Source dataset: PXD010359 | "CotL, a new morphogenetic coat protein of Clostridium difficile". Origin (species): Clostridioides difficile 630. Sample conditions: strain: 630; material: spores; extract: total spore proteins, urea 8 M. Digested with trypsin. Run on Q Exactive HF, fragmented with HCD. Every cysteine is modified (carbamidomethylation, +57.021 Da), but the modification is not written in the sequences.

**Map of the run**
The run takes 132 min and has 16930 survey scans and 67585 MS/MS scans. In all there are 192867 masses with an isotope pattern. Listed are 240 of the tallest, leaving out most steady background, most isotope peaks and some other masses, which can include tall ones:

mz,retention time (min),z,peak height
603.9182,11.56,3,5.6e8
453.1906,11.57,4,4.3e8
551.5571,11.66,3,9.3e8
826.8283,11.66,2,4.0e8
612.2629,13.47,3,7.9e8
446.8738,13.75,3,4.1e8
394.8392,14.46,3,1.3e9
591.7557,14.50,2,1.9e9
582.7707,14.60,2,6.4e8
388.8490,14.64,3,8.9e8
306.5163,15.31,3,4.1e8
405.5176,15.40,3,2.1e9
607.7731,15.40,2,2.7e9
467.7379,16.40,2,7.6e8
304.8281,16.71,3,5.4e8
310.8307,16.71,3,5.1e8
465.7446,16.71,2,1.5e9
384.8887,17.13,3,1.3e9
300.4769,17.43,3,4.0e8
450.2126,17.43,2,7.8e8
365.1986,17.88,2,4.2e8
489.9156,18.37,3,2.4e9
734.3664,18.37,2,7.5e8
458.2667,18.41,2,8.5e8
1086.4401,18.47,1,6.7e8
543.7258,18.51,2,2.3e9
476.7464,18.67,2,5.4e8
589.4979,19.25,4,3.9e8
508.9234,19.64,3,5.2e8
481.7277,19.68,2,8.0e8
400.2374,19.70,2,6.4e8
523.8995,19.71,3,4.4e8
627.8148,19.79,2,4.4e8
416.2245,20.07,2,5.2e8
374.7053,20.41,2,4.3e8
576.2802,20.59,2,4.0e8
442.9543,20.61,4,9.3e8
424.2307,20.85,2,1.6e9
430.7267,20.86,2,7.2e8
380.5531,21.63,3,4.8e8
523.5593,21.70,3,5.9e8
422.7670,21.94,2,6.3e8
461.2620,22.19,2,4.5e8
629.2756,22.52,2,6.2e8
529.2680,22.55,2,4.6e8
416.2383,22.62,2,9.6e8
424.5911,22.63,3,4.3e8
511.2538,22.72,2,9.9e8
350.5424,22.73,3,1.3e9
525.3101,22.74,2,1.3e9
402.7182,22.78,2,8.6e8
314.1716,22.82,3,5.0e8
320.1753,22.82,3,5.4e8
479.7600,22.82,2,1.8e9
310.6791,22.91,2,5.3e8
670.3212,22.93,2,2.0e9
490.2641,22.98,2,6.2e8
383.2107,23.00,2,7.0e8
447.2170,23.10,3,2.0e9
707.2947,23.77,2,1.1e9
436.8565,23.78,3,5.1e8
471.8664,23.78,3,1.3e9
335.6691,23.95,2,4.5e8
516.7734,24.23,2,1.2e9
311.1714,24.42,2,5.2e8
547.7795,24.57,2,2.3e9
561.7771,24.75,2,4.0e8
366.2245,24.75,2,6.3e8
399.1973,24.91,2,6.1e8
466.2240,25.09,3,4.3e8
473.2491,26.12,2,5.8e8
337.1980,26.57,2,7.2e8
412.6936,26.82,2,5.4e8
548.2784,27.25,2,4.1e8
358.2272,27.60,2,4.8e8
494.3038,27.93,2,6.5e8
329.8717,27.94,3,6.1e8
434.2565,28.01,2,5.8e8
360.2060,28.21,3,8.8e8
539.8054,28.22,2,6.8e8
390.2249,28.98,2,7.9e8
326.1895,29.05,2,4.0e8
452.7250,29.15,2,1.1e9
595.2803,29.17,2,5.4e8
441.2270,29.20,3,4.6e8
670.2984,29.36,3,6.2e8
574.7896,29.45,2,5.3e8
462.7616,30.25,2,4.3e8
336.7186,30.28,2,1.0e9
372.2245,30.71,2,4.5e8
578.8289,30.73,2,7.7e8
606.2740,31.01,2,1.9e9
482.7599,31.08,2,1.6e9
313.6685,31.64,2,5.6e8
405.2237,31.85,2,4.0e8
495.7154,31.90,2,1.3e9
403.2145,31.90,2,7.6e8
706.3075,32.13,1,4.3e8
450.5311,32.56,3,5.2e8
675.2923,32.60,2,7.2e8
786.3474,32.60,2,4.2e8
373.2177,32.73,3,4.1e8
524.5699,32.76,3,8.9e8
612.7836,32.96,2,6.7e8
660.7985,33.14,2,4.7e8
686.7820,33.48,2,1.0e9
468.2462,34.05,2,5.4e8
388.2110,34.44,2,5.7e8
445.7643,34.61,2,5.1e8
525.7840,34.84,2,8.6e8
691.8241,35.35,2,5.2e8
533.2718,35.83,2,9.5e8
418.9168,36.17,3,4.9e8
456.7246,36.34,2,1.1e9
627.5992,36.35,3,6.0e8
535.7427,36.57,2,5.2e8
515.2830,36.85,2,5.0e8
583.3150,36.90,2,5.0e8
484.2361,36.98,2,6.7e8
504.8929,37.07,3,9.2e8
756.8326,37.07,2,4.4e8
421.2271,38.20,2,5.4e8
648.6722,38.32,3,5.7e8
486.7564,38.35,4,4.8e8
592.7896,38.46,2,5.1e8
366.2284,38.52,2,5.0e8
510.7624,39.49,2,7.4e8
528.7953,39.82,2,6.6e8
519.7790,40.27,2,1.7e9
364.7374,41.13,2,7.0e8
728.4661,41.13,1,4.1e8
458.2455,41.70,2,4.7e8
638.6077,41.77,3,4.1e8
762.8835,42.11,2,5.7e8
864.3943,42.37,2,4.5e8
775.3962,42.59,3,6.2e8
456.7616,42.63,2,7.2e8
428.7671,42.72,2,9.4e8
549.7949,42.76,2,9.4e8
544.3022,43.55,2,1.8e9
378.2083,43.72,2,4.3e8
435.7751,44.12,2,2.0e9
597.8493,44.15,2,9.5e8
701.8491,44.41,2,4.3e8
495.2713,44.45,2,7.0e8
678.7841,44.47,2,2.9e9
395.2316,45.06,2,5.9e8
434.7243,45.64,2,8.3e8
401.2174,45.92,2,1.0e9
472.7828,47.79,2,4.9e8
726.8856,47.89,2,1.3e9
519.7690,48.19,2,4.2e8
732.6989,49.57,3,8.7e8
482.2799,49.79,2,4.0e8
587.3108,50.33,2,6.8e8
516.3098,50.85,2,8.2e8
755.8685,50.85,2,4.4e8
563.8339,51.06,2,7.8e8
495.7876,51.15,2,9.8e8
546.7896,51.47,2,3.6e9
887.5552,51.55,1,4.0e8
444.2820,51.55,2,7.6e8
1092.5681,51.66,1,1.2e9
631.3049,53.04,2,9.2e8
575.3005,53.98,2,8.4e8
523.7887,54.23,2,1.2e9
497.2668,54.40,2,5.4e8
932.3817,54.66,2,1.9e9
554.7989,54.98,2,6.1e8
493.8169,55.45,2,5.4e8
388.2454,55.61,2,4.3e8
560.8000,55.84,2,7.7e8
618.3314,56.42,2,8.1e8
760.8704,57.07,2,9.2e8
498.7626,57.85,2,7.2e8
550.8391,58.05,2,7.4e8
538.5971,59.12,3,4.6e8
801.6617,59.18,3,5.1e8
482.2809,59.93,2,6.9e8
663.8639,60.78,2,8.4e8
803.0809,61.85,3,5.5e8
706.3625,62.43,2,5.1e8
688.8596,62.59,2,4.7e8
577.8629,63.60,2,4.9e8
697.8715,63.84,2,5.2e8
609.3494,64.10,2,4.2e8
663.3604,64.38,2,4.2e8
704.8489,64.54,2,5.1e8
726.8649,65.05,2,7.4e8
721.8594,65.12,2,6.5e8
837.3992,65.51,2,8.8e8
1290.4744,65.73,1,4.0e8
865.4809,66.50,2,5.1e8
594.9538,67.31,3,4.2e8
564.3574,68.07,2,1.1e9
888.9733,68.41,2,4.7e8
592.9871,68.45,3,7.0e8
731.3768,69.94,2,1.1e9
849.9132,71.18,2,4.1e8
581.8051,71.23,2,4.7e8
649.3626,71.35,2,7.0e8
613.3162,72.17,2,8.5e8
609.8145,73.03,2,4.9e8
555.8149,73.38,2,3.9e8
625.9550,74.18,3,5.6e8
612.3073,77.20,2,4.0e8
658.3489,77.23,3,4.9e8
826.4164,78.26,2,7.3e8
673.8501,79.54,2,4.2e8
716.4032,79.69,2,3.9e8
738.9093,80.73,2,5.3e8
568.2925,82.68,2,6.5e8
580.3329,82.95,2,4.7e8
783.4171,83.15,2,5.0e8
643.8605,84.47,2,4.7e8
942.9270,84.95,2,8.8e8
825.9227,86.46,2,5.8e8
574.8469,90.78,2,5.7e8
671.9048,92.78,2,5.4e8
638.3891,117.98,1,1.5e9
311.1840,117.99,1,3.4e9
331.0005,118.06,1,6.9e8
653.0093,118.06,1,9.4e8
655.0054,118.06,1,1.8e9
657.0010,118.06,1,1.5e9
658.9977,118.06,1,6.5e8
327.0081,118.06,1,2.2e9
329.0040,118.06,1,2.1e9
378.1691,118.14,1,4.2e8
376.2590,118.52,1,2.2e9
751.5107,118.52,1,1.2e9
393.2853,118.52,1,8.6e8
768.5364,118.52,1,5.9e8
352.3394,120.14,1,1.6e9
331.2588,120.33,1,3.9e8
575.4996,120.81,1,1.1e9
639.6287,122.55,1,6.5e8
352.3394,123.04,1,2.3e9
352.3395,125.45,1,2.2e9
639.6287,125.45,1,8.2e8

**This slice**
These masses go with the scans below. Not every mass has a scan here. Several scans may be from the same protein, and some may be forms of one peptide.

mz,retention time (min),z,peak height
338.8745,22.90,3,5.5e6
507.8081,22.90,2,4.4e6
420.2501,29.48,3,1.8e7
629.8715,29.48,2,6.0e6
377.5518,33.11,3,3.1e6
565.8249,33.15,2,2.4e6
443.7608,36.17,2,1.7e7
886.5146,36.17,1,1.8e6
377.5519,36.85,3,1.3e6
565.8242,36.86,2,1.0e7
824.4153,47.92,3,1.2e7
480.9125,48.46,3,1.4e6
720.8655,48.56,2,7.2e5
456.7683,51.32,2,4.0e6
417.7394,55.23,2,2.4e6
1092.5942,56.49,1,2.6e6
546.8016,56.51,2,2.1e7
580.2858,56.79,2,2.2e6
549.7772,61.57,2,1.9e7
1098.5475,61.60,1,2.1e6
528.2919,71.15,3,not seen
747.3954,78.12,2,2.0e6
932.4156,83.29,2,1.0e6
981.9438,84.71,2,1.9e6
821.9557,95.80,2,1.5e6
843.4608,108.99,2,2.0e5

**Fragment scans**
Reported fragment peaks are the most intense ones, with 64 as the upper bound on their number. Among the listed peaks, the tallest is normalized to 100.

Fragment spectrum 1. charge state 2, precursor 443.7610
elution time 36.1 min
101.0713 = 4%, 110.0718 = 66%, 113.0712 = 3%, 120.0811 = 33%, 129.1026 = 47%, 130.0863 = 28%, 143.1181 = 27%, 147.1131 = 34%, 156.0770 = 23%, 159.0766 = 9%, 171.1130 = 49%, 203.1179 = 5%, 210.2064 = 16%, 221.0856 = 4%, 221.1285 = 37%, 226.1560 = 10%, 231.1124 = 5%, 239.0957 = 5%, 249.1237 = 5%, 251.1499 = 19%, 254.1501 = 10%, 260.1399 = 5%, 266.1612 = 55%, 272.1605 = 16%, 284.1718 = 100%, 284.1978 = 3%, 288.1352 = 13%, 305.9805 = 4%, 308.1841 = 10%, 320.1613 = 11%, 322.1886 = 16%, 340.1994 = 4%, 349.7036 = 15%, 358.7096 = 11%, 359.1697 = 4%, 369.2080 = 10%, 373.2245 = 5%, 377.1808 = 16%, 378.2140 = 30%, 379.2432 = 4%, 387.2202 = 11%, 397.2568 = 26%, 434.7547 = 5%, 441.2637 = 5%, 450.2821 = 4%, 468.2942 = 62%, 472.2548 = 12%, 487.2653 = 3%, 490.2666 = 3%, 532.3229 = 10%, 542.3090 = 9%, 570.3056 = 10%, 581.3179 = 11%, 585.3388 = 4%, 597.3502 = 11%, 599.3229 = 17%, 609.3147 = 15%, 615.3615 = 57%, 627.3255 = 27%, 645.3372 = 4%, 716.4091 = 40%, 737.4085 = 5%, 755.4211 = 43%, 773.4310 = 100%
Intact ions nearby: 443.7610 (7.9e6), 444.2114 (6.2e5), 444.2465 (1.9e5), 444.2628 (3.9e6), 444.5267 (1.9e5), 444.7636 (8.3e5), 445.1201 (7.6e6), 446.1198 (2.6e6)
Peak identities:
y7	773.4310
y2	284.1718
imm H	110.0718
y4	468.2942
y5	615.3615
y2-18	266.1612
b2	171.1130
y1-18	129.1026
y7-18	755.4211
y6	716.4091
int(TF-28)	221.1285
y1	147.1131
imm F	120.0811
y7-18^2	378.2140
y1-17	130.0863
a2	143.1181
y3	397.2568
int(LH)	251.1499
b3	272.1605
int(GTFA)	377.1808
int(ALH)	322.1886
y6-18^2	349.7036
b5-18	472.2548
y6^2	358.7096
int(TFA)	320.1613
y7^2	387.2202
b3-18	254.1501
y5^2	308.1841
int(GT)	159.0766
int(TF)	249.1237
p-18^2	434.7547
int(TF-18)	231.1124
b6-18	585.3388
y4-18	450.2821
y3-18	379.2432
b5	490.2666
Candidate: LGTFALHK
How sure: 0.99
From: Aminotransferase (CD630_25150, Q182K1)

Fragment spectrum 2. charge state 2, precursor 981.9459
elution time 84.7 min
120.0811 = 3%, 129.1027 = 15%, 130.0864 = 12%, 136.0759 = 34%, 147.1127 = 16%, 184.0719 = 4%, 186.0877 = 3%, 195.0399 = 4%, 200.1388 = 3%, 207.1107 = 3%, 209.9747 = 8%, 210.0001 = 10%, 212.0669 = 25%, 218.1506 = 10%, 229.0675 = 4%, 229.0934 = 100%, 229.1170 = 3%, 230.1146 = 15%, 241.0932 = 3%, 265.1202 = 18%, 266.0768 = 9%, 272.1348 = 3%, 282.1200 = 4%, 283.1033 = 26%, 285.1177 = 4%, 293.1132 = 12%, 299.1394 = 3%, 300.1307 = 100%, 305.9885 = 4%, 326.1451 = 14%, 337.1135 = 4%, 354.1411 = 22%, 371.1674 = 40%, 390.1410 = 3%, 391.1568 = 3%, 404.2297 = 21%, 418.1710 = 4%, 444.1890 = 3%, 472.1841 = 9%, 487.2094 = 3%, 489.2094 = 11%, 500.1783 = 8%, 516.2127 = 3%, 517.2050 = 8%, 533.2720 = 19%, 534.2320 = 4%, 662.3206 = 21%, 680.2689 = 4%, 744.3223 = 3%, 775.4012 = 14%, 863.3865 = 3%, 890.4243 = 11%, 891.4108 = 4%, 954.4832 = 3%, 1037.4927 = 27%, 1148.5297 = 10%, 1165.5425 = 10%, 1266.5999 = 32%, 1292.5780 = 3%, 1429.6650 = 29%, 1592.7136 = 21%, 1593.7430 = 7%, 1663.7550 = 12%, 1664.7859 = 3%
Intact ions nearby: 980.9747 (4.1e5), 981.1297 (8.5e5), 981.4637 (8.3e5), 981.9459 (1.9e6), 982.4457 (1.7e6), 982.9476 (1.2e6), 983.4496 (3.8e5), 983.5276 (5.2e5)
Peak identities:
b2	229.0934
b3	300.1307
b4	371.1674
imm Y	136.0759
y10	1266.5999
y11	1429.6650
y8	1037.4927
b3-17	283.1033
b2-17	212.0669
b4-17	354.1411
y3	404.2297
y12	1592.7136
y5	662.3206
y4	533.2720
int(YT)	265.1202
y1	147.1127
int(TQ)	230.1146
y1-18	129.1027
y6	775.4012
y1-17	130.0864
y13	1663.7550
y7	890.4243
y9-17	1148.5297
y9	1165.5425
y2	218.1506
b5-17	517.2050
b3-18	282.1200
b5	534.2320
b6-17	680.2689
int(NA)	186.0877
int(DI)	229.1170
a3	272.1348
int(EEWA)	516.2127
y2-18	200.1388
imm F	120.0811
Candidate: NNAAYYTQFDIEEWAK
How sure: 0.99
From: Aminotransferase (CD630_25150, Q182K1)

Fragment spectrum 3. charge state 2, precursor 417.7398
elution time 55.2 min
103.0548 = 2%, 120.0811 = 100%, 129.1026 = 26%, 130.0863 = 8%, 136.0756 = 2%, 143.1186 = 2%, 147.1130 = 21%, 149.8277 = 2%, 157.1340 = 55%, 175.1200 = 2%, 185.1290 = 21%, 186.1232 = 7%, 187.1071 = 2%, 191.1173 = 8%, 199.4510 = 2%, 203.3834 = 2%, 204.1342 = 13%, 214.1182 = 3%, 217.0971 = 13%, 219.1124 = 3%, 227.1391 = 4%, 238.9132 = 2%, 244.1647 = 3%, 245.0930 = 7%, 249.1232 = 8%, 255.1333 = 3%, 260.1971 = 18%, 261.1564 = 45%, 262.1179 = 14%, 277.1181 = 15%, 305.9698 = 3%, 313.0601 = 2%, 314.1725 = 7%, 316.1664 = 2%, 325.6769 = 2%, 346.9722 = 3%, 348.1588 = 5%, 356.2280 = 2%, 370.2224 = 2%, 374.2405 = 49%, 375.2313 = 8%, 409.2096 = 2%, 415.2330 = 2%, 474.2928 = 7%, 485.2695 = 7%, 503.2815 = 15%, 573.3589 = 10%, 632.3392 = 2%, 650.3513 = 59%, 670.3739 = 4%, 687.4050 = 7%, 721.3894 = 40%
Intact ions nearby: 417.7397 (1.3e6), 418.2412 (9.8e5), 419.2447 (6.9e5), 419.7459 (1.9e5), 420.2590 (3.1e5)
Peak identities:
imm F	120.0811
y6	650.3513
a2	157.1340
y4	374.2405
y3	261.1564
y7	721.3894
y1-18	129.1026
y1	147.1130
b2	185.1290
y5	503.2815
int(FE)	277.1181
y2	204.1342
int(FE-28)	249.1232
int(AF-28)	191.1173
y1-17	130.0863
y5-18	485.2695
y2-18	186.1232
int(AFE)	348.1588
int(AF)	219.1124
y6-18	632.3392
y6^2	325.6769
y4-18	356.2280
y2-17	187.1071
Candidate: LAFELGGK
How sure: 0.99
From: Oxidoreductase, FAD dependent (CD630_32870, Q180D1)

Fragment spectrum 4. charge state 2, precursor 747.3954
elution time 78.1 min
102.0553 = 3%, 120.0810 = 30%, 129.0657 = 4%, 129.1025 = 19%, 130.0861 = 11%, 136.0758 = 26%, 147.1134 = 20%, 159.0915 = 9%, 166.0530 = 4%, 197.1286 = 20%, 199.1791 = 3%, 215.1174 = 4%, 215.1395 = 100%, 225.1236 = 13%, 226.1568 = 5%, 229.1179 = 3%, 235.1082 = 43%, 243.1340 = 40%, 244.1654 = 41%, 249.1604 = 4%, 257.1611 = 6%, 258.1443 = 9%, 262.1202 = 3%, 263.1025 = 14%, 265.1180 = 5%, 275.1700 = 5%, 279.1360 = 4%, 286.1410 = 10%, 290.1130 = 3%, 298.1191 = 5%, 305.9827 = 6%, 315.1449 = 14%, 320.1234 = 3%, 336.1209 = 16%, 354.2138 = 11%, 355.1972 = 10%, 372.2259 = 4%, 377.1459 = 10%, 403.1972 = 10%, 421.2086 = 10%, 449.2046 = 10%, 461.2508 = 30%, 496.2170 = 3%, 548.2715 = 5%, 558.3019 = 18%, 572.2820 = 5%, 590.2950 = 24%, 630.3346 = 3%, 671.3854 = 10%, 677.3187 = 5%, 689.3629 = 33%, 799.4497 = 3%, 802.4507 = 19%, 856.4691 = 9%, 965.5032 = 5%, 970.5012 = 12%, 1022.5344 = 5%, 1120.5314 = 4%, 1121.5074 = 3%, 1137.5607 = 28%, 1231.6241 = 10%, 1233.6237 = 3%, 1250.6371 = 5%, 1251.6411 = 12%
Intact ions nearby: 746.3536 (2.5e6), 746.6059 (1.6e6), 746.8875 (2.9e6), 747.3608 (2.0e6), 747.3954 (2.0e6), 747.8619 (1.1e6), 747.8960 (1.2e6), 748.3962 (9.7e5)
Peak identities:
a2	215.1395
b2	243.1340
y5	689.3629
y3	461.2508
y9	1137.5607
imm Y	136.0758
y4	590.2950
y1	147.1134
y1-18	129.1025
y6	802.4507
int(N(+0.98)GY)	336.1209
int(WQ)	315.1449
b2-18	225.1236
y10 isotope	1251.6411
y1-17	130.0861
int(LN(+0.98)GY)	449.2046
int(LN(+0.98)G)	286.1410
imm W	159.0915
y2-17	258.1443
y2-18	257.1611
y7	965.5032
y8	1022.5344
y2	275.1700
y10	1250.6371
y4-18	572.2820
y9-17	1120.5314
a1	102.0553
int(LN(+0.98))	229.1179
y10-17	1233.6237
Candidate: EILN(+0.98)GYIVEWQK isolated at M+1
How sure: 0.90
From: Aminotransferase (CD630_25150, Q182K1)

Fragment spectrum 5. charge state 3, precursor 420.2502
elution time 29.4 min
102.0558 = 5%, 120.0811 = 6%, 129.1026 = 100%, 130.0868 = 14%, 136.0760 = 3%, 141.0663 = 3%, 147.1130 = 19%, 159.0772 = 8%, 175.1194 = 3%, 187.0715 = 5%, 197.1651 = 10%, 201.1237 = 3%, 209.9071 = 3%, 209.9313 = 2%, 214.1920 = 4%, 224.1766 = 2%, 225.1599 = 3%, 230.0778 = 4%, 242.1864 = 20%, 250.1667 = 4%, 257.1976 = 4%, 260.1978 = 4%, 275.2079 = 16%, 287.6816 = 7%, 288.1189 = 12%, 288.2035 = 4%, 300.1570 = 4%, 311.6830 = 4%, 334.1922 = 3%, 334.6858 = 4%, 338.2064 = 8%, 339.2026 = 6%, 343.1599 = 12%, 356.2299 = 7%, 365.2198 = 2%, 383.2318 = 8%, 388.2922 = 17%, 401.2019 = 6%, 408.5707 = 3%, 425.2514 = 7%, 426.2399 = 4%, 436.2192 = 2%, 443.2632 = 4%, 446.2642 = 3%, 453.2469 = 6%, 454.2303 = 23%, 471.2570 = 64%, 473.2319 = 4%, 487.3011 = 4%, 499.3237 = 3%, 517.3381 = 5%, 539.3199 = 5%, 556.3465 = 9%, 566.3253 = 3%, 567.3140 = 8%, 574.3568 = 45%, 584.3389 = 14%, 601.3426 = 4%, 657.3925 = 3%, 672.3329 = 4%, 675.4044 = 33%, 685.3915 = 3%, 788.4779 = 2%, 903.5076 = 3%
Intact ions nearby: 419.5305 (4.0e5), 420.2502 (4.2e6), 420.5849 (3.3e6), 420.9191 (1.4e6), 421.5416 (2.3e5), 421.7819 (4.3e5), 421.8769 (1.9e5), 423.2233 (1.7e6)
Peak identities:
y1-18	129.1026
b4	471.2570
y5	574.3568
y6	675.4044
b4-17	454.2303
b2	242.1864
y1	147.1130
y3	388.2922
y2	275.2079
b5	584.3389
y1-17	130.0868
int(IND)	343.1599
int(TGE)	288.1189
y5-18	556.3465
int(TG)	159.0772
y6^2	338.2064
b5-17	567.3140
y5^2	287.6816
b3	356.2299
int(LTGE)	401.2019
b4-18	453.2469
b3-17	339.2026
y4	517.3381
int(GE)	187.0715
imm E	102.0558
a4	443.2632
y2-18	257.1976
int(ND)	230.0778
b6-17^2	334.6858
int(GEL)	300.1570
y4-18^2	250.1667
a2	214.1920
b6-18^2	334.1922
b5-18	566.3253
y4-18	499.3237
int(TG-18)	141.0663
y6-18	657.3925
b2-17	225.1599
b6	685.3915
y8	903.5076
b2-18	224.1766
Candidate: KINDLTGELKK
How sure: 0.99
From: Aminotransferase (CD630_25150, Q182K1)

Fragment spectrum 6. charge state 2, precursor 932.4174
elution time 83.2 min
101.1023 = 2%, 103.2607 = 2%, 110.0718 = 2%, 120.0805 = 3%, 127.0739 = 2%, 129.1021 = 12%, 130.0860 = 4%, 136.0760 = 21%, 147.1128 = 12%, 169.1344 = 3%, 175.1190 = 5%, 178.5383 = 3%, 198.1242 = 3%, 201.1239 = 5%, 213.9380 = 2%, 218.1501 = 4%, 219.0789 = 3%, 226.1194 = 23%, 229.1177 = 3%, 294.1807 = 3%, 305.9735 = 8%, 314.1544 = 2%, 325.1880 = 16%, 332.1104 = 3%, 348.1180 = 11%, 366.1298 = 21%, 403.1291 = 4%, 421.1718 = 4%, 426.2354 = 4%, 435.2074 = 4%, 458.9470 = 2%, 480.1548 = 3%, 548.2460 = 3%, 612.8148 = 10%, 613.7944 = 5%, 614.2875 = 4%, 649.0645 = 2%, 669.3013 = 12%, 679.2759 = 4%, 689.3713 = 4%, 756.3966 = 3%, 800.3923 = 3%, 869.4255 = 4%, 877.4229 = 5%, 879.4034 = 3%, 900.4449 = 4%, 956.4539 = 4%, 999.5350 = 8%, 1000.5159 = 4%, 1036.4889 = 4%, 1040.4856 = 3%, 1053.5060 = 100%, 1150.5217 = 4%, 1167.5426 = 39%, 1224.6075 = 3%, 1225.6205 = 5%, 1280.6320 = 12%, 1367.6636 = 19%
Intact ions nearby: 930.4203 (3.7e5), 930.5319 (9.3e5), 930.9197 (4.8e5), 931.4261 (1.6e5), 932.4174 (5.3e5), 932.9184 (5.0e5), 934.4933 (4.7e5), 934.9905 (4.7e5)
Peak identities:
y9	1053.5060
y10	1167.5426
imm Y	136.0760
b3	366.1298
y12	1367.6636
int(LNP)	325.1880
y5	669.3013
y11	1280.6320
b3-18	348.1180
y1	175.1190
int(SL)	201.1239
y7	869.4255
b6-18	679.2759
y8	956.4539
y10-17	1150.5217
y3	435.2074
y9-17	1036.4889
int(MS)	219.0789
imm F	120.0805
Candidate: YSDMSLNPSSLSFMER
How sure: 0.99
From: Aminotransferase (CD630_25150, Q182K1)

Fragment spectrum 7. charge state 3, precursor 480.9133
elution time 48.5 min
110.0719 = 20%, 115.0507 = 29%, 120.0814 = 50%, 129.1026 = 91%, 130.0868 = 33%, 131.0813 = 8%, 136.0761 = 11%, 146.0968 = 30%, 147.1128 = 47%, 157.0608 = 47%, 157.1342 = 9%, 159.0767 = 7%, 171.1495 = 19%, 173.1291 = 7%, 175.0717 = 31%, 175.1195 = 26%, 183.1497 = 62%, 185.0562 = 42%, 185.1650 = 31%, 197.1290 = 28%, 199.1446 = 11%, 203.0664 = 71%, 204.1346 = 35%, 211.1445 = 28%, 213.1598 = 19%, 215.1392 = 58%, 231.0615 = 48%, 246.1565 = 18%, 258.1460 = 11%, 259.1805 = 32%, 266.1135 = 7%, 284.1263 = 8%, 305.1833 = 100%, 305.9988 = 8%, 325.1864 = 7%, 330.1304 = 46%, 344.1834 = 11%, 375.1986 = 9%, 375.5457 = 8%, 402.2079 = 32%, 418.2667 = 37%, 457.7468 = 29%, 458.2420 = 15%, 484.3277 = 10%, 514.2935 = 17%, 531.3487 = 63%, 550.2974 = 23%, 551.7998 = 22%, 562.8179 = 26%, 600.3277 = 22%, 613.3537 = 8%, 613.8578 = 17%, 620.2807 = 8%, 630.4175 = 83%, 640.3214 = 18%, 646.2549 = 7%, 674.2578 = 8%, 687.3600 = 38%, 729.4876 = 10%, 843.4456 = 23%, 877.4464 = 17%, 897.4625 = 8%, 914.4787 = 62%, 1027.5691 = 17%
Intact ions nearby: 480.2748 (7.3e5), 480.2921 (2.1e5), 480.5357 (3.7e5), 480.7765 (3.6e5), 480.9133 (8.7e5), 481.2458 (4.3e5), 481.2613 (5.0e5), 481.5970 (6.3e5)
Peak identities:
y1-18	129.1026
b2	203.0664
y8	914.4787
imm F	120.0814
y1	147.1128
b2-18	185.0562
y5	687.3600
y1-17	130.0868
a2	175.0717
y8^2	457.7468
y10^2	562.8179
y4	550.2974
y7	843.4456
imm H	110.0719
y9	1027.5691
y9^2	514.2935
y2-17	258.1460
y5^2	344.1834
y8-17	897.4625
y10^3	375.5457
int(NPL)	325.1864
Candidate: SDNPLAGVHFQQK
How sure: 0.99
From: Oxidoreductase, FAD dependent (CD630_32870, Q180D1)

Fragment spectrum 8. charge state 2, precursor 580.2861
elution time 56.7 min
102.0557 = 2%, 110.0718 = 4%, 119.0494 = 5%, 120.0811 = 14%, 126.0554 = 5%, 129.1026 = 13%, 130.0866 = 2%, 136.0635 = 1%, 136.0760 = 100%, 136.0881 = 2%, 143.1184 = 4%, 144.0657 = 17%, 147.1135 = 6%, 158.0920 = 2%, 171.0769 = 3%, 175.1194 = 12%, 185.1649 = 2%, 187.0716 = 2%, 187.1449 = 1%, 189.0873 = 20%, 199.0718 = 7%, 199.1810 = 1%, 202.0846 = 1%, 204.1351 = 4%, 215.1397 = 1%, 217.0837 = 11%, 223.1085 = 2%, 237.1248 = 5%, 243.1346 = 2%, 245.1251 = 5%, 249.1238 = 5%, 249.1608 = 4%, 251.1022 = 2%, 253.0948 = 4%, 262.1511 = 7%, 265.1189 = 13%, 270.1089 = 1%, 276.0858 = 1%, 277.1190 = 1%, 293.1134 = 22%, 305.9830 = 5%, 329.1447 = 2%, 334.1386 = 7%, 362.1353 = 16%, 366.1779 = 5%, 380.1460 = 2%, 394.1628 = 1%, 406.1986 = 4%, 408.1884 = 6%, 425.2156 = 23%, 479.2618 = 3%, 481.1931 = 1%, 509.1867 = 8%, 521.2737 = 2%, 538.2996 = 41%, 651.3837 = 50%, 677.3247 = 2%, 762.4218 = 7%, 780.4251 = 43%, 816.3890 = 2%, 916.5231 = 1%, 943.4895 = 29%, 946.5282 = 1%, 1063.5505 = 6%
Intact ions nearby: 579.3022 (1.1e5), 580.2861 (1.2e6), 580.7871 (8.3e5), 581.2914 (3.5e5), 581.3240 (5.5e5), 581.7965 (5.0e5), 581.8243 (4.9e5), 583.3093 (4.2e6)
Peak identities:
imm Y	136.0760
y5	651.3837
y6	780.4251
y4	538.2996
y7	943.4895
y3	425.2156
int(YE)	293.1134
a2	189.0873
b3-18	362.1353
int(TY)	265.1189
y1	175.1194
b2	217.0837
b4	509.1867
y6-18	762.4218
b2-18	199.0718
y2	262.1511
y3-17	408.1884
int(TY-28)	237.1248
y2-17	245.1251
int(YEI)	406.1986
b3	380.1460
int(YS-28)	223.1085
y1-17	158.0920
imm E	102.0557
int(YS)	251.1022
int(EI)	243.1346
y4-17	521.2737
a4	481.1931
int(TYE)	394.1628
int(EI-28)	215.1397
Candidate: DTYEILYSR
How sure: 0.99
From: Oxidoreductase, FAD dependent (CD630_32870, Q180D1)

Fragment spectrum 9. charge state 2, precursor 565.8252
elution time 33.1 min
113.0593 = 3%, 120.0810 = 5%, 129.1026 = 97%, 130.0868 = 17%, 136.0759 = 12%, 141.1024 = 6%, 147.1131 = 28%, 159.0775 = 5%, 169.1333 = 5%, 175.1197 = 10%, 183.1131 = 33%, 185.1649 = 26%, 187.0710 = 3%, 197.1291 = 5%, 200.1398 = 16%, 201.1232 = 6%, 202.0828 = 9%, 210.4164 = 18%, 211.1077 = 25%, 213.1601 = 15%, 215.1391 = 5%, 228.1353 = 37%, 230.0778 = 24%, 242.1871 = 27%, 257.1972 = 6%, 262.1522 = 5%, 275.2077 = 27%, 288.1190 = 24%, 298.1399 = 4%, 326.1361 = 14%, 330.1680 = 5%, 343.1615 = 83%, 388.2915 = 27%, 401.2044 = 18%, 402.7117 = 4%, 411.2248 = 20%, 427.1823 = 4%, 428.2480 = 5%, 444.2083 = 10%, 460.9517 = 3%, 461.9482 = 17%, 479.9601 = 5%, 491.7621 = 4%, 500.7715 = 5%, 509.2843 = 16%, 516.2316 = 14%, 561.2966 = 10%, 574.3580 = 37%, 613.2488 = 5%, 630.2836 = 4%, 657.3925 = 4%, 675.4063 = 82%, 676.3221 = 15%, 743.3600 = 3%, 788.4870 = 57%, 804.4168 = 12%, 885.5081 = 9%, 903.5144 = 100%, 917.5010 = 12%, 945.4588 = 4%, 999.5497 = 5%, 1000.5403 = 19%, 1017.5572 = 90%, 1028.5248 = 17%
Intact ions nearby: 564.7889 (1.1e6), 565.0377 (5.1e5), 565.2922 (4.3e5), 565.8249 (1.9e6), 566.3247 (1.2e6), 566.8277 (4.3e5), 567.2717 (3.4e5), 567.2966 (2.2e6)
Relative to scan 5, this peptide measures about 128.09 Da lighter. The peaks in common include that scan's y1, y2, y3, y5, y6 and y8. Moved by the same mass: scan 5's b3 to 228.1353 (b2 here), b4 to 343.1615 (b3 here).
Peak identities:
y8	903.5144
y1-18	129.1026
y9	1017.5572
b3	343.1615
y6	675.4063
y7	788.4870
y5	574.3580
b2	228.1353
y1	147.1131
y2	275.2077
y3	388.2915
int(LK)	242.1871
b2-17	211.1077
int(TGE)	288.1190
int(ND)	230.0778
y9-17	1000.5403
int(LTGE)	401.2044
y1-17	130.0868
a2	200.1398
y9^2	509.2843
b3-17	326.1361
int(NDLT)	444.2083
int(ND-28)	202.0828
y8-18	885.5081
y2-18	257.1972
int(LT)	215.1391
y9-18	999.5497
int(GELK)	428.2480
y9-17^2	500.7715
int(DLT)	330.1680
int(LT-18)	197.1291
int(TG)	159.0775
y6-18	657.3925
b7	743.3600
int(GE)	187.0710
Candidate: INDLTGELKK
How sure: 0.99
From: Aminotransferase (CD630_25150, Q182K1)

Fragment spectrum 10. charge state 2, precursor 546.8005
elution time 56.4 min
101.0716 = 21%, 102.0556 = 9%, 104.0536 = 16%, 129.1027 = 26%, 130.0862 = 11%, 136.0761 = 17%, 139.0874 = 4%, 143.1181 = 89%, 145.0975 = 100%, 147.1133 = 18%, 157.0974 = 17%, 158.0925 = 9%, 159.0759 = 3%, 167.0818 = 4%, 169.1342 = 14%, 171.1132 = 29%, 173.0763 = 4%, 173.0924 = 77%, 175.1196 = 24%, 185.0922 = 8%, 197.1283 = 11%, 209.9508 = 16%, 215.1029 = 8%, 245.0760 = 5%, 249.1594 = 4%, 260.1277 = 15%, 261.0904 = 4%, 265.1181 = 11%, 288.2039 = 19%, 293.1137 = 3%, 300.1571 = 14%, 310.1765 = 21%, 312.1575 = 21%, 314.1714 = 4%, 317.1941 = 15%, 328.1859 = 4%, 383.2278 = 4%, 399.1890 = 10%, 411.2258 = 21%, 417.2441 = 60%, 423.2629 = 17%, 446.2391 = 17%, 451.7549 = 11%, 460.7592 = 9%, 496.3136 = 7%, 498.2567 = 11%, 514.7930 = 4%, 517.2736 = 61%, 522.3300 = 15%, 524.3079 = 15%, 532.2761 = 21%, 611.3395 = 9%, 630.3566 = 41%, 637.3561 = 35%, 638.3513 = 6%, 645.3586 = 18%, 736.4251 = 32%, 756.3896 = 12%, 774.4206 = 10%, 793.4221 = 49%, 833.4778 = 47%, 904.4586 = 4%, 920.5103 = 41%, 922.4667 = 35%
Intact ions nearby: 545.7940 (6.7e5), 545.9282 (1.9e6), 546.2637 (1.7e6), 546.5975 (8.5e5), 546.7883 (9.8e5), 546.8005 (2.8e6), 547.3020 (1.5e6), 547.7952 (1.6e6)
Peak identities:
a2	145.0975
b2	173.0924
y7^2	417.2441
y7	833.4778
y8	920.5103
y5	637.3561
y6	736.4251
y1-18	129.1027
y2	310.1765
int(PVDV)	411.2258
int(PVD)	312.1575
y1	147.1133
int(SP-28)	157.0974
imm Y	136.0761
y3	423.2629
b3	260.1277
y4	522.3300
int(PVDVL)	524.3079
int(PV-28)	169.1342
y1-17	130.0862
y8-18^2	451.7549
int(PV)	197.1283
int(SPVD)	399.1890
y8^2	460.7592
int(SP)	185.0922
int(VD)	215.1029
int(VDV)	314.1714
int(DVL)	328.1859
int(SP-18)	167.0818
int(AS)	159.0759
Candidate: TASPVDVLYK
How sure: 0.99
From: Aminotransferase (CD630_25150, Q182K1)

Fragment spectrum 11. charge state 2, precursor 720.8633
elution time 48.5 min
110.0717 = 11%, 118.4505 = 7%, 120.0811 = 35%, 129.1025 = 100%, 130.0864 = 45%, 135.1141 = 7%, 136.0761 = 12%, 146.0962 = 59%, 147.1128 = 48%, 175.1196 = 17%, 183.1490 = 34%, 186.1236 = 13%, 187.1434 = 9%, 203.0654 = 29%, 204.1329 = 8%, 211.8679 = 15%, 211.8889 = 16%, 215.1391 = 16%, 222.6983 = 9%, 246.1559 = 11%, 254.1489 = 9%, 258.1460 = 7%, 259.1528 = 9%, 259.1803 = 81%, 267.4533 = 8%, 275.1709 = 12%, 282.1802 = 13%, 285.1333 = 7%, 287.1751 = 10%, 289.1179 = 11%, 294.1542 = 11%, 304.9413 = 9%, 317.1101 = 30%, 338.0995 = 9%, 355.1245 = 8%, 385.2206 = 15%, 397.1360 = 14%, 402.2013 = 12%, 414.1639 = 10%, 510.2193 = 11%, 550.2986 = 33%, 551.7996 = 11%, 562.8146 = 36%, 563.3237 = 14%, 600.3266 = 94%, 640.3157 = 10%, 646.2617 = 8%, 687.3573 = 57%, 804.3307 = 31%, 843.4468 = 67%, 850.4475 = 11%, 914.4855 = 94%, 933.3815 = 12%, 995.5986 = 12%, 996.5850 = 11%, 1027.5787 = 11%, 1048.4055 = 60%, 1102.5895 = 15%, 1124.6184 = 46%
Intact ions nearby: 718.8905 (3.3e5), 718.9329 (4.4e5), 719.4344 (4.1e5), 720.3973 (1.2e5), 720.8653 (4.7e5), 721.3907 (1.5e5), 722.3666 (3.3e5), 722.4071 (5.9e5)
The same neutral mass as scan 7, at another charge and at about the same time. The peaks in common include scan 7's b2, y1, y4, y5, y7, y8, y9 and y10^2.
Peak identities:
y1-18	129.1025
y8	914.4855
y7	843.4468
y5	687.3573
y1	147.1128
y10	1124.6184
y1-17	130.0864
y10^2	562.8146
imm F	120.0811
y4	550.2986
b3	317.1101
b2	203.0654
y3-18	385.2206
b4-17	397.1360
int(PLA)	282.1802
y2	275.1709
int(GVH)	294.1542
y9	1027.5787
imm H	110.0717
a3	289.1179
b5-17	510.2193
b4	414.1639
y2-17	258.1460
int(HF)	285.1333
Candidate: SDNPLAGVHFQQK
How sure: 0.99
From: Oxidoreductase, FAD dependent (CD630_32870, Q180D1)

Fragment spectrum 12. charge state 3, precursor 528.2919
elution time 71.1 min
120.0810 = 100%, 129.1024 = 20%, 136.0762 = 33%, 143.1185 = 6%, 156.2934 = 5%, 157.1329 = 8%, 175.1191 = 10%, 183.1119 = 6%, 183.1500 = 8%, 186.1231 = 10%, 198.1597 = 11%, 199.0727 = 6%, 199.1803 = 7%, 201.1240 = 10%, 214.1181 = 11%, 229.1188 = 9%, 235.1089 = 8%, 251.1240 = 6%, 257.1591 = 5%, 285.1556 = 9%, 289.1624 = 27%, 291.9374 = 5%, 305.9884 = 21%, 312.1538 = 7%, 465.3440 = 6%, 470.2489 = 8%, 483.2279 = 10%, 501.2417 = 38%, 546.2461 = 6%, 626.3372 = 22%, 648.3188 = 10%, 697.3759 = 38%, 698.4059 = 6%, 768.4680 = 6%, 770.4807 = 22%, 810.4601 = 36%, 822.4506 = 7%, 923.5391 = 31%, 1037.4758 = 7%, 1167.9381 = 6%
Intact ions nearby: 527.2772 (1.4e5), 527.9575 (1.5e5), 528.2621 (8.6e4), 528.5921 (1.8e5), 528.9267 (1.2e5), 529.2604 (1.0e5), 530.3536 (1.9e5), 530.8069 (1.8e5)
Peak identities:
y7	697.3759
y8	810.4601
y9	923.5391
y6	626.3372
y1	175.1191
a2	201.1240
b2	229.1188
y4	470.2489
b3-18	312.1538
b5	546.2461
Candidate: IDTDTIILAVGHSAR isolated at M+1
How sure: 0.99
From: Oxidoreductase, FAD dependent (CD630_32870, Q180D1)

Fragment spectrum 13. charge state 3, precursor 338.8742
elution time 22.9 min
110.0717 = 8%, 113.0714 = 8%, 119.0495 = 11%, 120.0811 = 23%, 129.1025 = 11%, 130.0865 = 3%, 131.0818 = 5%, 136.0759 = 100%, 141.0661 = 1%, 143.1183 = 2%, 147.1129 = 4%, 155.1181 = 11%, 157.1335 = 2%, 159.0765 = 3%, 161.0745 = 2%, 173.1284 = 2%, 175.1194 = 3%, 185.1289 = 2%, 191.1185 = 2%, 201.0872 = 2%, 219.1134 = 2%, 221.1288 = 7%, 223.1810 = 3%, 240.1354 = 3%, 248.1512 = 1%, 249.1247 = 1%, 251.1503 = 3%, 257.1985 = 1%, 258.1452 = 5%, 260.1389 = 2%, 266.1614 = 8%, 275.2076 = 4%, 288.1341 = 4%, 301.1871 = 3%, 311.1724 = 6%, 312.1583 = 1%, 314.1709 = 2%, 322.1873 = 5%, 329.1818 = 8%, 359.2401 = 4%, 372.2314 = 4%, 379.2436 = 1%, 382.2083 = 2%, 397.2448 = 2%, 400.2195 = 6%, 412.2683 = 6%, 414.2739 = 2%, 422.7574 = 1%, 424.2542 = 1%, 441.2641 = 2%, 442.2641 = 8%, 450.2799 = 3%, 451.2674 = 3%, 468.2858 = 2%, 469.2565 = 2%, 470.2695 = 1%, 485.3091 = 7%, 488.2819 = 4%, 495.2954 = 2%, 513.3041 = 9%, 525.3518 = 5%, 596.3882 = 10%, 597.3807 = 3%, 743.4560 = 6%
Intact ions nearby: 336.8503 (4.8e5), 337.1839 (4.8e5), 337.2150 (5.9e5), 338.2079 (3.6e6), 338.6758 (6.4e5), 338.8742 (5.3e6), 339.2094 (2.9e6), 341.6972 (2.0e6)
Compared with scan 1, the neutral mass is about 128.09 Da heavier. The peaks in common include scan 1's y1. Shifted by that mass, divided by the ion's charge: that scan's y2 to 412.2683 (y3 here), y3 to 525.3518 (y4 here), y4 to 596.3882 (y5 here), y5 to 743.4560 (y6 here), y5^2 to 372.2314 (y6^2 here).
Peak identities:
imm F	120.0811
y1-18	129.1025
y5	596.3882
imm H	110.0717
y8-18^2	442.2641
y6	743.4560
y3	412.2683
y4	525.3518
int(ALH)	322.1873
y2	275.2076
y1	147.1129
y6^2	372.2314
int(ALHK)	450.2799
y1-17	130.0865
y8^2	451.2674
int(FALH)	469.2565
a2	143.1183
int(LHK)	379.2436
y7^2	422.7574
y2-18	257.1985
Candidate: LGTFALHKK
How sure: 0.99
From: Aminotransferase (CD630_25150, Q182K1)

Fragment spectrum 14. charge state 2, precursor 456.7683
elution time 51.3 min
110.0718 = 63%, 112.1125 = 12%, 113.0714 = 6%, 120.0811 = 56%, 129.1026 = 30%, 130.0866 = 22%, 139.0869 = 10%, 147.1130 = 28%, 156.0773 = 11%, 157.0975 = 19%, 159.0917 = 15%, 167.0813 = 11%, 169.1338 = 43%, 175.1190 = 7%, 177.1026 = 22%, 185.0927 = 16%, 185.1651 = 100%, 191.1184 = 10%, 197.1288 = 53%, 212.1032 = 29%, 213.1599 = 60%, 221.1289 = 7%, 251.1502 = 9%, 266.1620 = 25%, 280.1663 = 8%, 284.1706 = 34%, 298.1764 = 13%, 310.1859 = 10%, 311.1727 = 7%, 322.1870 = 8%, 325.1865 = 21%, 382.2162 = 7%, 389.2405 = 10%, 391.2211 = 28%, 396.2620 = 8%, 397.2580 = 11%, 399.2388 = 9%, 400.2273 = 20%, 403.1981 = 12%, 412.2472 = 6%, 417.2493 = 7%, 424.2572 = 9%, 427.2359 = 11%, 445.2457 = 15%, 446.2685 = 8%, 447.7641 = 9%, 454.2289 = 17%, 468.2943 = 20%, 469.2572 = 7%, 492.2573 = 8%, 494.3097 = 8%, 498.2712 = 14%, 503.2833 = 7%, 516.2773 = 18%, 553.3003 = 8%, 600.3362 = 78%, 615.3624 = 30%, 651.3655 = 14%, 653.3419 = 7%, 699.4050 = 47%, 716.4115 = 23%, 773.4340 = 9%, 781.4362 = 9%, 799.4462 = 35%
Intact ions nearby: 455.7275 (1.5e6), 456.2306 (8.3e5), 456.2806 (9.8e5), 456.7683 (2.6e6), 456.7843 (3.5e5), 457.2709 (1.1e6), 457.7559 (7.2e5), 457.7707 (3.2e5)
Peak identities: no ion series assigned
Candidate: unknown

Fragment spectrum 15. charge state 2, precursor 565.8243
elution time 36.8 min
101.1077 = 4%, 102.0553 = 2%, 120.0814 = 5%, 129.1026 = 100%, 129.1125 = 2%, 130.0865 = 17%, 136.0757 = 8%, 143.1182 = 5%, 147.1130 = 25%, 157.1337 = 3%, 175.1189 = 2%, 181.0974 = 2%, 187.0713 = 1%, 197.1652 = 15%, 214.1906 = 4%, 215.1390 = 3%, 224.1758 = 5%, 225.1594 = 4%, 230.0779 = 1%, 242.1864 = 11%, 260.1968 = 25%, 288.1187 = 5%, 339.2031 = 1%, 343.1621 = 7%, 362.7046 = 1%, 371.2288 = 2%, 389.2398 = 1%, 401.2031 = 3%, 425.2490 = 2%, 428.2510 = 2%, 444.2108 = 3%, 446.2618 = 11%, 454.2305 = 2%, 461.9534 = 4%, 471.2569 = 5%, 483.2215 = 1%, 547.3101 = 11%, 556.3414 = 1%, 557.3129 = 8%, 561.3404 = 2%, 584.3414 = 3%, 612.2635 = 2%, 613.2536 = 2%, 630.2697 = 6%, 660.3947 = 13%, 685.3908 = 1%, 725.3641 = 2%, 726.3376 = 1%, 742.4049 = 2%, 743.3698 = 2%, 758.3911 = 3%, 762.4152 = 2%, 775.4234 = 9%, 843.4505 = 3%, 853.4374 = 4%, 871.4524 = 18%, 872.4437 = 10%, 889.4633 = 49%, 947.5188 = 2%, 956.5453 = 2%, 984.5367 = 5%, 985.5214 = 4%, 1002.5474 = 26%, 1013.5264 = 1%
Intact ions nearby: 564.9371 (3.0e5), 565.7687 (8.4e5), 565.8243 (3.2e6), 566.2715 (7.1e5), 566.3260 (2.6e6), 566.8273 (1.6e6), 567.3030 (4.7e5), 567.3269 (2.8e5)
Against scan 5, the neutral mass is about 128.09 Da lighter. The peaks in common include that scan's b2, b4, b5, b6 and y1. Moved by the same mass: that scan's y3 to 260.1968 (y2 here), y4 to 389.2398 (y3 here), y5 to 446.2618 (y4 here), y6 to 547.3101 (y5 here), y8 to 775.4234 (y7 here).
Peak identities:
y1-18	129.1026
y8	889.4633
y9	1002.5474
y1	147.1130
y2	260.1968
b8	871.4524
y1-17	130.0865
y6	660.3947
y5	547.3101
y4	446.2618
b2	242.1864
y8-17	872.4437
y7	775.4234
p-17^2	557.3129
int(IND)	343.1621
b4	471.2569
b9	984.5367
b2-18	224.1758
int(TGE)	288.1187
a1	101.1077
b2-17	225.1594
y9-17	985.5214
b8-18	853.4374
a2	214.1906
int(LTGE)	401.2031
y7-17	758.3911
int(NDLT)	444.2108
int(LT)	215.1390
b5	584.3414
imm E	102.0553
y3-18	371.2288
b4-17	454.2305
a9	956.5453
b7	742.4049
y4-18	428.2510
int(GE)	187.0713
int(ND)	230.0779
b3-17	339.2031
y3	389.2398
b6	685.3908
b7-18^2	362.7046
Candidate: KINDLTGELK
How sure: 0.99
From: Aminotransferase (CD630_25150, Q182K1)

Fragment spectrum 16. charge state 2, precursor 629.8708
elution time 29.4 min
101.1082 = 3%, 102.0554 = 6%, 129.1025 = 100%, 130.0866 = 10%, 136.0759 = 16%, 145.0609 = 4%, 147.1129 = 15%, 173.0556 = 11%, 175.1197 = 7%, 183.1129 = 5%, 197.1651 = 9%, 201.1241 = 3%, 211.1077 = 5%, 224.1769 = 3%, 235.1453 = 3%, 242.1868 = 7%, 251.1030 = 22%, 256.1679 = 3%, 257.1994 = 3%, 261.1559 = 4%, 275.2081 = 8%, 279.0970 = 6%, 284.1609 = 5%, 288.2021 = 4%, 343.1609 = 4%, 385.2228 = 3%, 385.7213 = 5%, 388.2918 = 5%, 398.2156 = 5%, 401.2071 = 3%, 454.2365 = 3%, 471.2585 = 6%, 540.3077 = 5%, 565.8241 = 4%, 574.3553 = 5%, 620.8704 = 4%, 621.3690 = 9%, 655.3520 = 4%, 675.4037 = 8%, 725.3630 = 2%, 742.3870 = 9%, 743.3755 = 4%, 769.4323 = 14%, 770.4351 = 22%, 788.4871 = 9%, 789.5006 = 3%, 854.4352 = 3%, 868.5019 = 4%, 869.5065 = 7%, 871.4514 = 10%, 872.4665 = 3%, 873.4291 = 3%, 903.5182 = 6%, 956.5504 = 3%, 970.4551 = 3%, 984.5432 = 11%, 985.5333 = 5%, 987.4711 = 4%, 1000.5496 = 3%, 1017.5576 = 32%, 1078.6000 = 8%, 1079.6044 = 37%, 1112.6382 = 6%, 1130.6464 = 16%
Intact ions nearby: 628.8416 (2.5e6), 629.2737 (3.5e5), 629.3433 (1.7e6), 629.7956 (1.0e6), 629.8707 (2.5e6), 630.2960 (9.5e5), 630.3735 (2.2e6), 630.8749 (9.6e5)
The same neutral mass as scan 5, at another charge and at about the same time. The peaks in common include that scan's b2, b4, y1, y2, y3, y5, y6 and y8.
Peak identities:
y1-18	129.1025
y9	1017.5576
y10	1130.6464
y1	147.1129
b9	984.5432
y1-17	130.0866
b8	871.4514
y7	788.4871
y6	675.4037
y2	275.2081
b2	242.1868
imm E	102.0554
y8	903.5182
b4	471.2585
b10	1112.6382
y3	388.2918
y5	574.3553
b5-17^2	284.1609
int(IND)	343.1609
y10^2	565.8241
p-18^2	620.8704
b2-18	224.1769
y2-18	257.1994
a1	101.1082
b8-17	854.4352
Candidate: KINDLTGELKK
How sure: 0.99
From: Aminotransferase (CD630_25150, Q182K1)

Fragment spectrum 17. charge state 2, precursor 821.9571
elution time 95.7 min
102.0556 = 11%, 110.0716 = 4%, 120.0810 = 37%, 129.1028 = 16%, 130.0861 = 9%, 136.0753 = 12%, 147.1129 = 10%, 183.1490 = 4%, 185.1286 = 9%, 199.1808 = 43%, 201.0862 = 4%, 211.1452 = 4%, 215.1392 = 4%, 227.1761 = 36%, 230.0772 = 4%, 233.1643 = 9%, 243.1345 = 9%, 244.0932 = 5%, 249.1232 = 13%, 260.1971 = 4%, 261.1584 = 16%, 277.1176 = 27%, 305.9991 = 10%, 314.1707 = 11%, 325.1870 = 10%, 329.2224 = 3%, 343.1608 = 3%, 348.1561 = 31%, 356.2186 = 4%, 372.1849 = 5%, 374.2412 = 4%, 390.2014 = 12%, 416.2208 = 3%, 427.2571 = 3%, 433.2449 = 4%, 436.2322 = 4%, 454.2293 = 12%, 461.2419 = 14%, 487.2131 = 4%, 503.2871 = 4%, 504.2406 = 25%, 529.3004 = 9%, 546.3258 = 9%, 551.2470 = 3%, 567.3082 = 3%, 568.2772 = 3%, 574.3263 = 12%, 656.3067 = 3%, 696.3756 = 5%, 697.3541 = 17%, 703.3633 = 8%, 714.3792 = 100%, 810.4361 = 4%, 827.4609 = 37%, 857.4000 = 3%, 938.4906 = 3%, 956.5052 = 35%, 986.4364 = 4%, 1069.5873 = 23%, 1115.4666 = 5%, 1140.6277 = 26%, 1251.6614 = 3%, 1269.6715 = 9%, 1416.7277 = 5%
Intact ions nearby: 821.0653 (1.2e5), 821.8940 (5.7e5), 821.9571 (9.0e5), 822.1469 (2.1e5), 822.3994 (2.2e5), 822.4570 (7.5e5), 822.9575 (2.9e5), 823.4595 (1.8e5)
Peak identities:
y6	714.3792
a2	199.1808
y7	827.4609
imm F	120.0810
b2	227.1761
y8	956.5052
int(FEA)	348.1561
int(FE)	277.1176
y10	1140.6277
y4	504.2406
y9	1069.5873
y6-17	697.3541
y2	261.1584
y1-18	129.1028
int(LFEA)	461.2419
int(FE-28)	249.1232
y3	390.2014
b5	574.3263
int(PINE)	454.2293
imm E	102.0556
int(EAL)	314.1707
y1	147.1129
int(PIN)	325.1870
y1-17	130.0861
y11	1269.6715
int(AL)	185.1286
int(LE)	243.1345
a5	546.3258
y12	1416.7277
int(NE)	244.0932
y3-18	372.1849
y6-18	696.3756
int(LEL)	356.2186
b4	503.2871
b3	374.2412
y4-17	487.2131
y7-17	810.4361
int(LE-28)	215.1392
int(EA)	201.0862
int(LP)	211.1452
int(LP-28)	183.1490
y8-18	938.4906
int(PINEN)	568.2772
int(ALEL)	427.2571
y11-18	1251.6614
Candidate: LLFEALELPINENK
How sure: 0.99
From: Aminotransferase (CD630_25150, Q182K1)

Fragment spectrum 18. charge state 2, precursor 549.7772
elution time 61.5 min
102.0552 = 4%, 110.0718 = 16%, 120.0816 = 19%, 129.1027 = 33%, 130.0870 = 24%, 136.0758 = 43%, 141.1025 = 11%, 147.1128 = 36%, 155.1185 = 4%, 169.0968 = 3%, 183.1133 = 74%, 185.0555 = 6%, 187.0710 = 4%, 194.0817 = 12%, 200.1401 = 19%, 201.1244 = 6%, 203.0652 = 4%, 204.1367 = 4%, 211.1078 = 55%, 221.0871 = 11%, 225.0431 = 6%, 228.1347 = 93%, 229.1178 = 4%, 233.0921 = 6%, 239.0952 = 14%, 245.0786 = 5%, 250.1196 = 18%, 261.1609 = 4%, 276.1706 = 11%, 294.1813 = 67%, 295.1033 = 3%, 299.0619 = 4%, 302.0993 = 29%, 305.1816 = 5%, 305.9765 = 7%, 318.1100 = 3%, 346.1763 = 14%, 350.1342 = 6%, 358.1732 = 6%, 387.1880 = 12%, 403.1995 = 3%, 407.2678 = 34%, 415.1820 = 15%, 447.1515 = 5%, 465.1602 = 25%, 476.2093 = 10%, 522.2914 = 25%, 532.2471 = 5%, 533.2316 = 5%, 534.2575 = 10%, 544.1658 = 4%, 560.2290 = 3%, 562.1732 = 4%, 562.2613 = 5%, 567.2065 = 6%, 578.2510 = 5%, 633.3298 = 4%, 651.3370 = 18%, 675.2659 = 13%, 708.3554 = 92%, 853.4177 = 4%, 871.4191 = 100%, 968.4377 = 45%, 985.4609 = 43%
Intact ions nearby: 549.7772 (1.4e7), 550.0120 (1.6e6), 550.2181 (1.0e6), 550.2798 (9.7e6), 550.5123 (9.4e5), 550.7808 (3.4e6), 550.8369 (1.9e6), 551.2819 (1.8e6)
Peak identities:
y7	871.4191
b2	228.1347
y6	708.3554
y2	294.1813
b2-17	211.1078
y8-17	968.4377
imm Y	136.0758
y8	985.4609
y1	147.1128
y3	407.2678
y1-18	129.1027
int(GED)	302.0993
int(YGED)	465.1602
y4	522.2914
y1-17	130.0870
a2	200.1401
imm F	120.0816
y5	651.3370
int(GEDL)	415.1820
b6-17	675.2659
y2-18	276.1706
int(YGE)	350.1342
int(DL-28)	201.1244
int(ED)	245.0786
int(DL)	229.1178
int(GE)	187.0710
int(LF)	261.1609
y5-18	633.3298
imm E	102.0552
y7-18	853.4177
b5-17	560.2290
Candidate: LNYGEDLFK
How sure: 0.99
From: Aminotransferase (CD630_25150, Q182K1)

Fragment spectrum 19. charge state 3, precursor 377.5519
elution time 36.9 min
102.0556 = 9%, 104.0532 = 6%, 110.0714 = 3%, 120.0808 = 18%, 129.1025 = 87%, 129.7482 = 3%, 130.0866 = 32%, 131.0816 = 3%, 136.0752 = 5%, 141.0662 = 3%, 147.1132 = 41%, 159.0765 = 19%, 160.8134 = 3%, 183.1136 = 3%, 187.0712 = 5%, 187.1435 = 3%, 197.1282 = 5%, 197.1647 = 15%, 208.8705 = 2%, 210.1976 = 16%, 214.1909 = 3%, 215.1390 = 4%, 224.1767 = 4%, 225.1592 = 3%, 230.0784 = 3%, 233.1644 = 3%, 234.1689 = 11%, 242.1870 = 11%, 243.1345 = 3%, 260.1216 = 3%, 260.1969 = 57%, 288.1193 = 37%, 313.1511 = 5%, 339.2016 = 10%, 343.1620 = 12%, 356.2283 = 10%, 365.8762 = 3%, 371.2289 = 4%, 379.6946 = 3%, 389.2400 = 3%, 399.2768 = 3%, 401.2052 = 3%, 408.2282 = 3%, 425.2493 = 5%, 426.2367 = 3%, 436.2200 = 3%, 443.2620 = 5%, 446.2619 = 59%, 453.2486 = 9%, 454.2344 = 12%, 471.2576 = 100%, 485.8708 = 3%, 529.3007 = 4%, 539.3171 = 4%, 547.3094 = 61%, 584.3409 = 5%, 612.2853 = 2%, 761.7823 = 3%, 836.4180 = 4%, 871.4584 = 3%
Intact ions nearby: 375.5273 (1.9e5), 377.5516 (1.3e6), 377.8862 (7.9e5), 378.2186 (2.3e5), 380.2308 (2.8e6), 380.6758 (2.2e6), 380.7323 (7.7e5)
The same neutral mass as scan 15, in a different charge state and at about the same time. Shared peaks include that scan's b4, b5, b8, y1, y2, y3, y4 and y5.
Peak identities:
b4	471.2576
y1-18	129.1025
y5	547.3094
y4	446.2619
y2	260.1969
y1	147.1132
int(TGE)	288.1193
y1-17	130.0866
int(TG)	159.0765
int(IND)	343.1620
b4-17	454.2344
b2	242.1870
b3	356.2283
b3-17	339.2016
b4-18	453.2486
imm E	102.0556
int(GE)	187.0712
b5	584.3409
a4	443.2620
int(LT-18)	197.1282
y3-18	371.2289
int(LT)	215.1390
y5-18	529.3007
b2-18	224.1767
int(LTGE)	401.2052
b8	871.4584
int(LT-28)	187.1435
y3	389.2400
int(TG-28)	131.0816
int(TG-18)	141.0662
int(EL)	243.1345
b2-17	225.1592
a2	214.1909
int(ND)	230.0784
Candidate: KINDLTGELK
How sure: 0.99
From: Aminotransferase (CD630_25150, Q182K1)

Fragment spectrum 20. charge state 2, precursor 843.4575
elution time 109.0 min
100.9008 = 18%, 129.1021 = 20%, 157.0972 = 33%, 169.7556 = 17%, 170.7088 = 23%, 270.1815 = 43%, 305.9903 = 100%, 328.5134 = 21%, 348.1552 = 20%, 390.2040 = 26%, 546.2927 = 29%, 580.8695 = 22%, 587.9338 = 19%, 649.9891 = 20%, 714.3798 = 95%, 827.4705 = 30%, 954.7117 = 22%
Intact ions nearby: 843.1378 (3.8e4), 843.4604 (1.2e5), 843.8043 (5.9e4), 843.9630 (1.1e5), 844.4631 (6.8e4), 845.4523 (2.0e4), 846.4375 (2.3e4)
Peak identities:
y6	714.3798
b2	270.1815
b1	157.0972
y7	827.4705
b4	546.2927
int(LFE)	390.2040
a1	129.1021
int(FEA)	348.1552
Candidate: (+43.01)-LLFEALELPINENK
How sure: 0.40
From: Aminotransferase (CD630_25150, Q182K1), if the peptide is right

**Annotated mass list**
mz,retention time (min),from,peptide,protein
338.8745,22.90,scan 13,LGTFALHKK,Aminotransferase (Q182K1)
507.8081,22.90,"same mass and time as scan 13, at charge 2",LGTFALHKK,Aminotransferase (Q182K1)
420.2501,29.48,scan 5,KINDLTGELKK,Aminotransferase (Q182K1)
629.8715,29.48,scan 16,KINDLTGELKK,Aminotransferase (Q182K1)
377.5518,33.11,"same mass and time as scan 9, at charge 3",INDLTGELKK,Aminotransferase (Q182K1)
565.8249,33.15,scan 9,INDLTGELKK,Aminotransferase (Q182K1)
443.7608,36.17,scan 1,LGTFALHK,Aminotransferase (Q182K1)
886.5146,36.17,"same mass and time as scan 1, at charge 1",LGTFALHK,Aminotransferase (Q182K1)
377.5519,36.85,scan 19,KINDLTGELK,Aminotransferase (Q182K1)
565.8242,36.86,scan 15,KINDLTGELK,Aminotransferase (Q182K1)
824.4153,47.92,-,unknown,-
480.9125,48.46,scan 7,SDNPLAGVHFQQK,"Oxidoreductase, FAD dependent (Q180D1)"
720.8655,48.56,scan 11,SDNPLAGVHFQQK,"Oxidoreductase, FAD dependent (Q180D1)"
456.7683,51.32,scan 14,unknown,-
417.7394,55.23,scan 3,LAFELGGK,"Oxidoreductase, FAD dependent (Q180D1)"
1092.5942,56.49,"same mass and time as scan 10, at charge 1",TASPVDVLYK,Aminotransferase (Q182K1)
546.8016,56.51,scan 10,TASPVDVLYK,Aminotransferase (Q182K1)
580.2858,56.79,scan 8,DTYEILYSR,"Oxidoreductase, FAD dependent (Q180D1)"
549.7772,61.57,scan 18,LNYGEDLFK,Aminotransferase (Q182K1)
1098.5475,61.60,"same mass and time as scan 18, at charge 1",LNYGEDLFK,Aminotransferase (Q182K1)
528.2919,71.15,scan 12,IDTDTIILAVGHSAR isolated at M+1,"Oxidoreductase, FAD dependent (Q180D1)"
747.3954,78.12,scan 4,EILN(+0.98)GYIVEWQK isolated at M+1,Aminotransferase (Q182K1)
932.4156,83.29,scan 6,YSDMSLNPSSLSFMER,Aminotransferase (Q182K1)
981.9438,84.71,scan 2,NNAAYYTQFDIEEWAK,Aminotransferase (Q182K1)
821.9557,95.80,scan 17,LLFEALELPINENK,Aminotransferase (Q182K1)
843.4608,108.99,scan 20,(+43.01)-LLFEALELPINENK (only a guess),"Aminotransferase (Q182K1), if the peptide is right"

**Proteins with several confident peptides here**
- Scans 1, 2, 4, 5, 6, 9, 10, 13, 15, 16, 17, 18 and 19: 11 peptides of Aminotransferase (CD630_25150, Q182K1). These scans cover residues 335-343, 349-359, 365-380, 433-471, 476-485 and 528-539 of its 542 residues. Scan 20 may belong here too.
- Scans 3, 7, 8, 11 and 12: 4 peptides of Oxidoreductase, FAD dependent (CD630_32870, Q180D1). These scans cover residues 249-272, 376-388 and 392-399 of its 534 residues.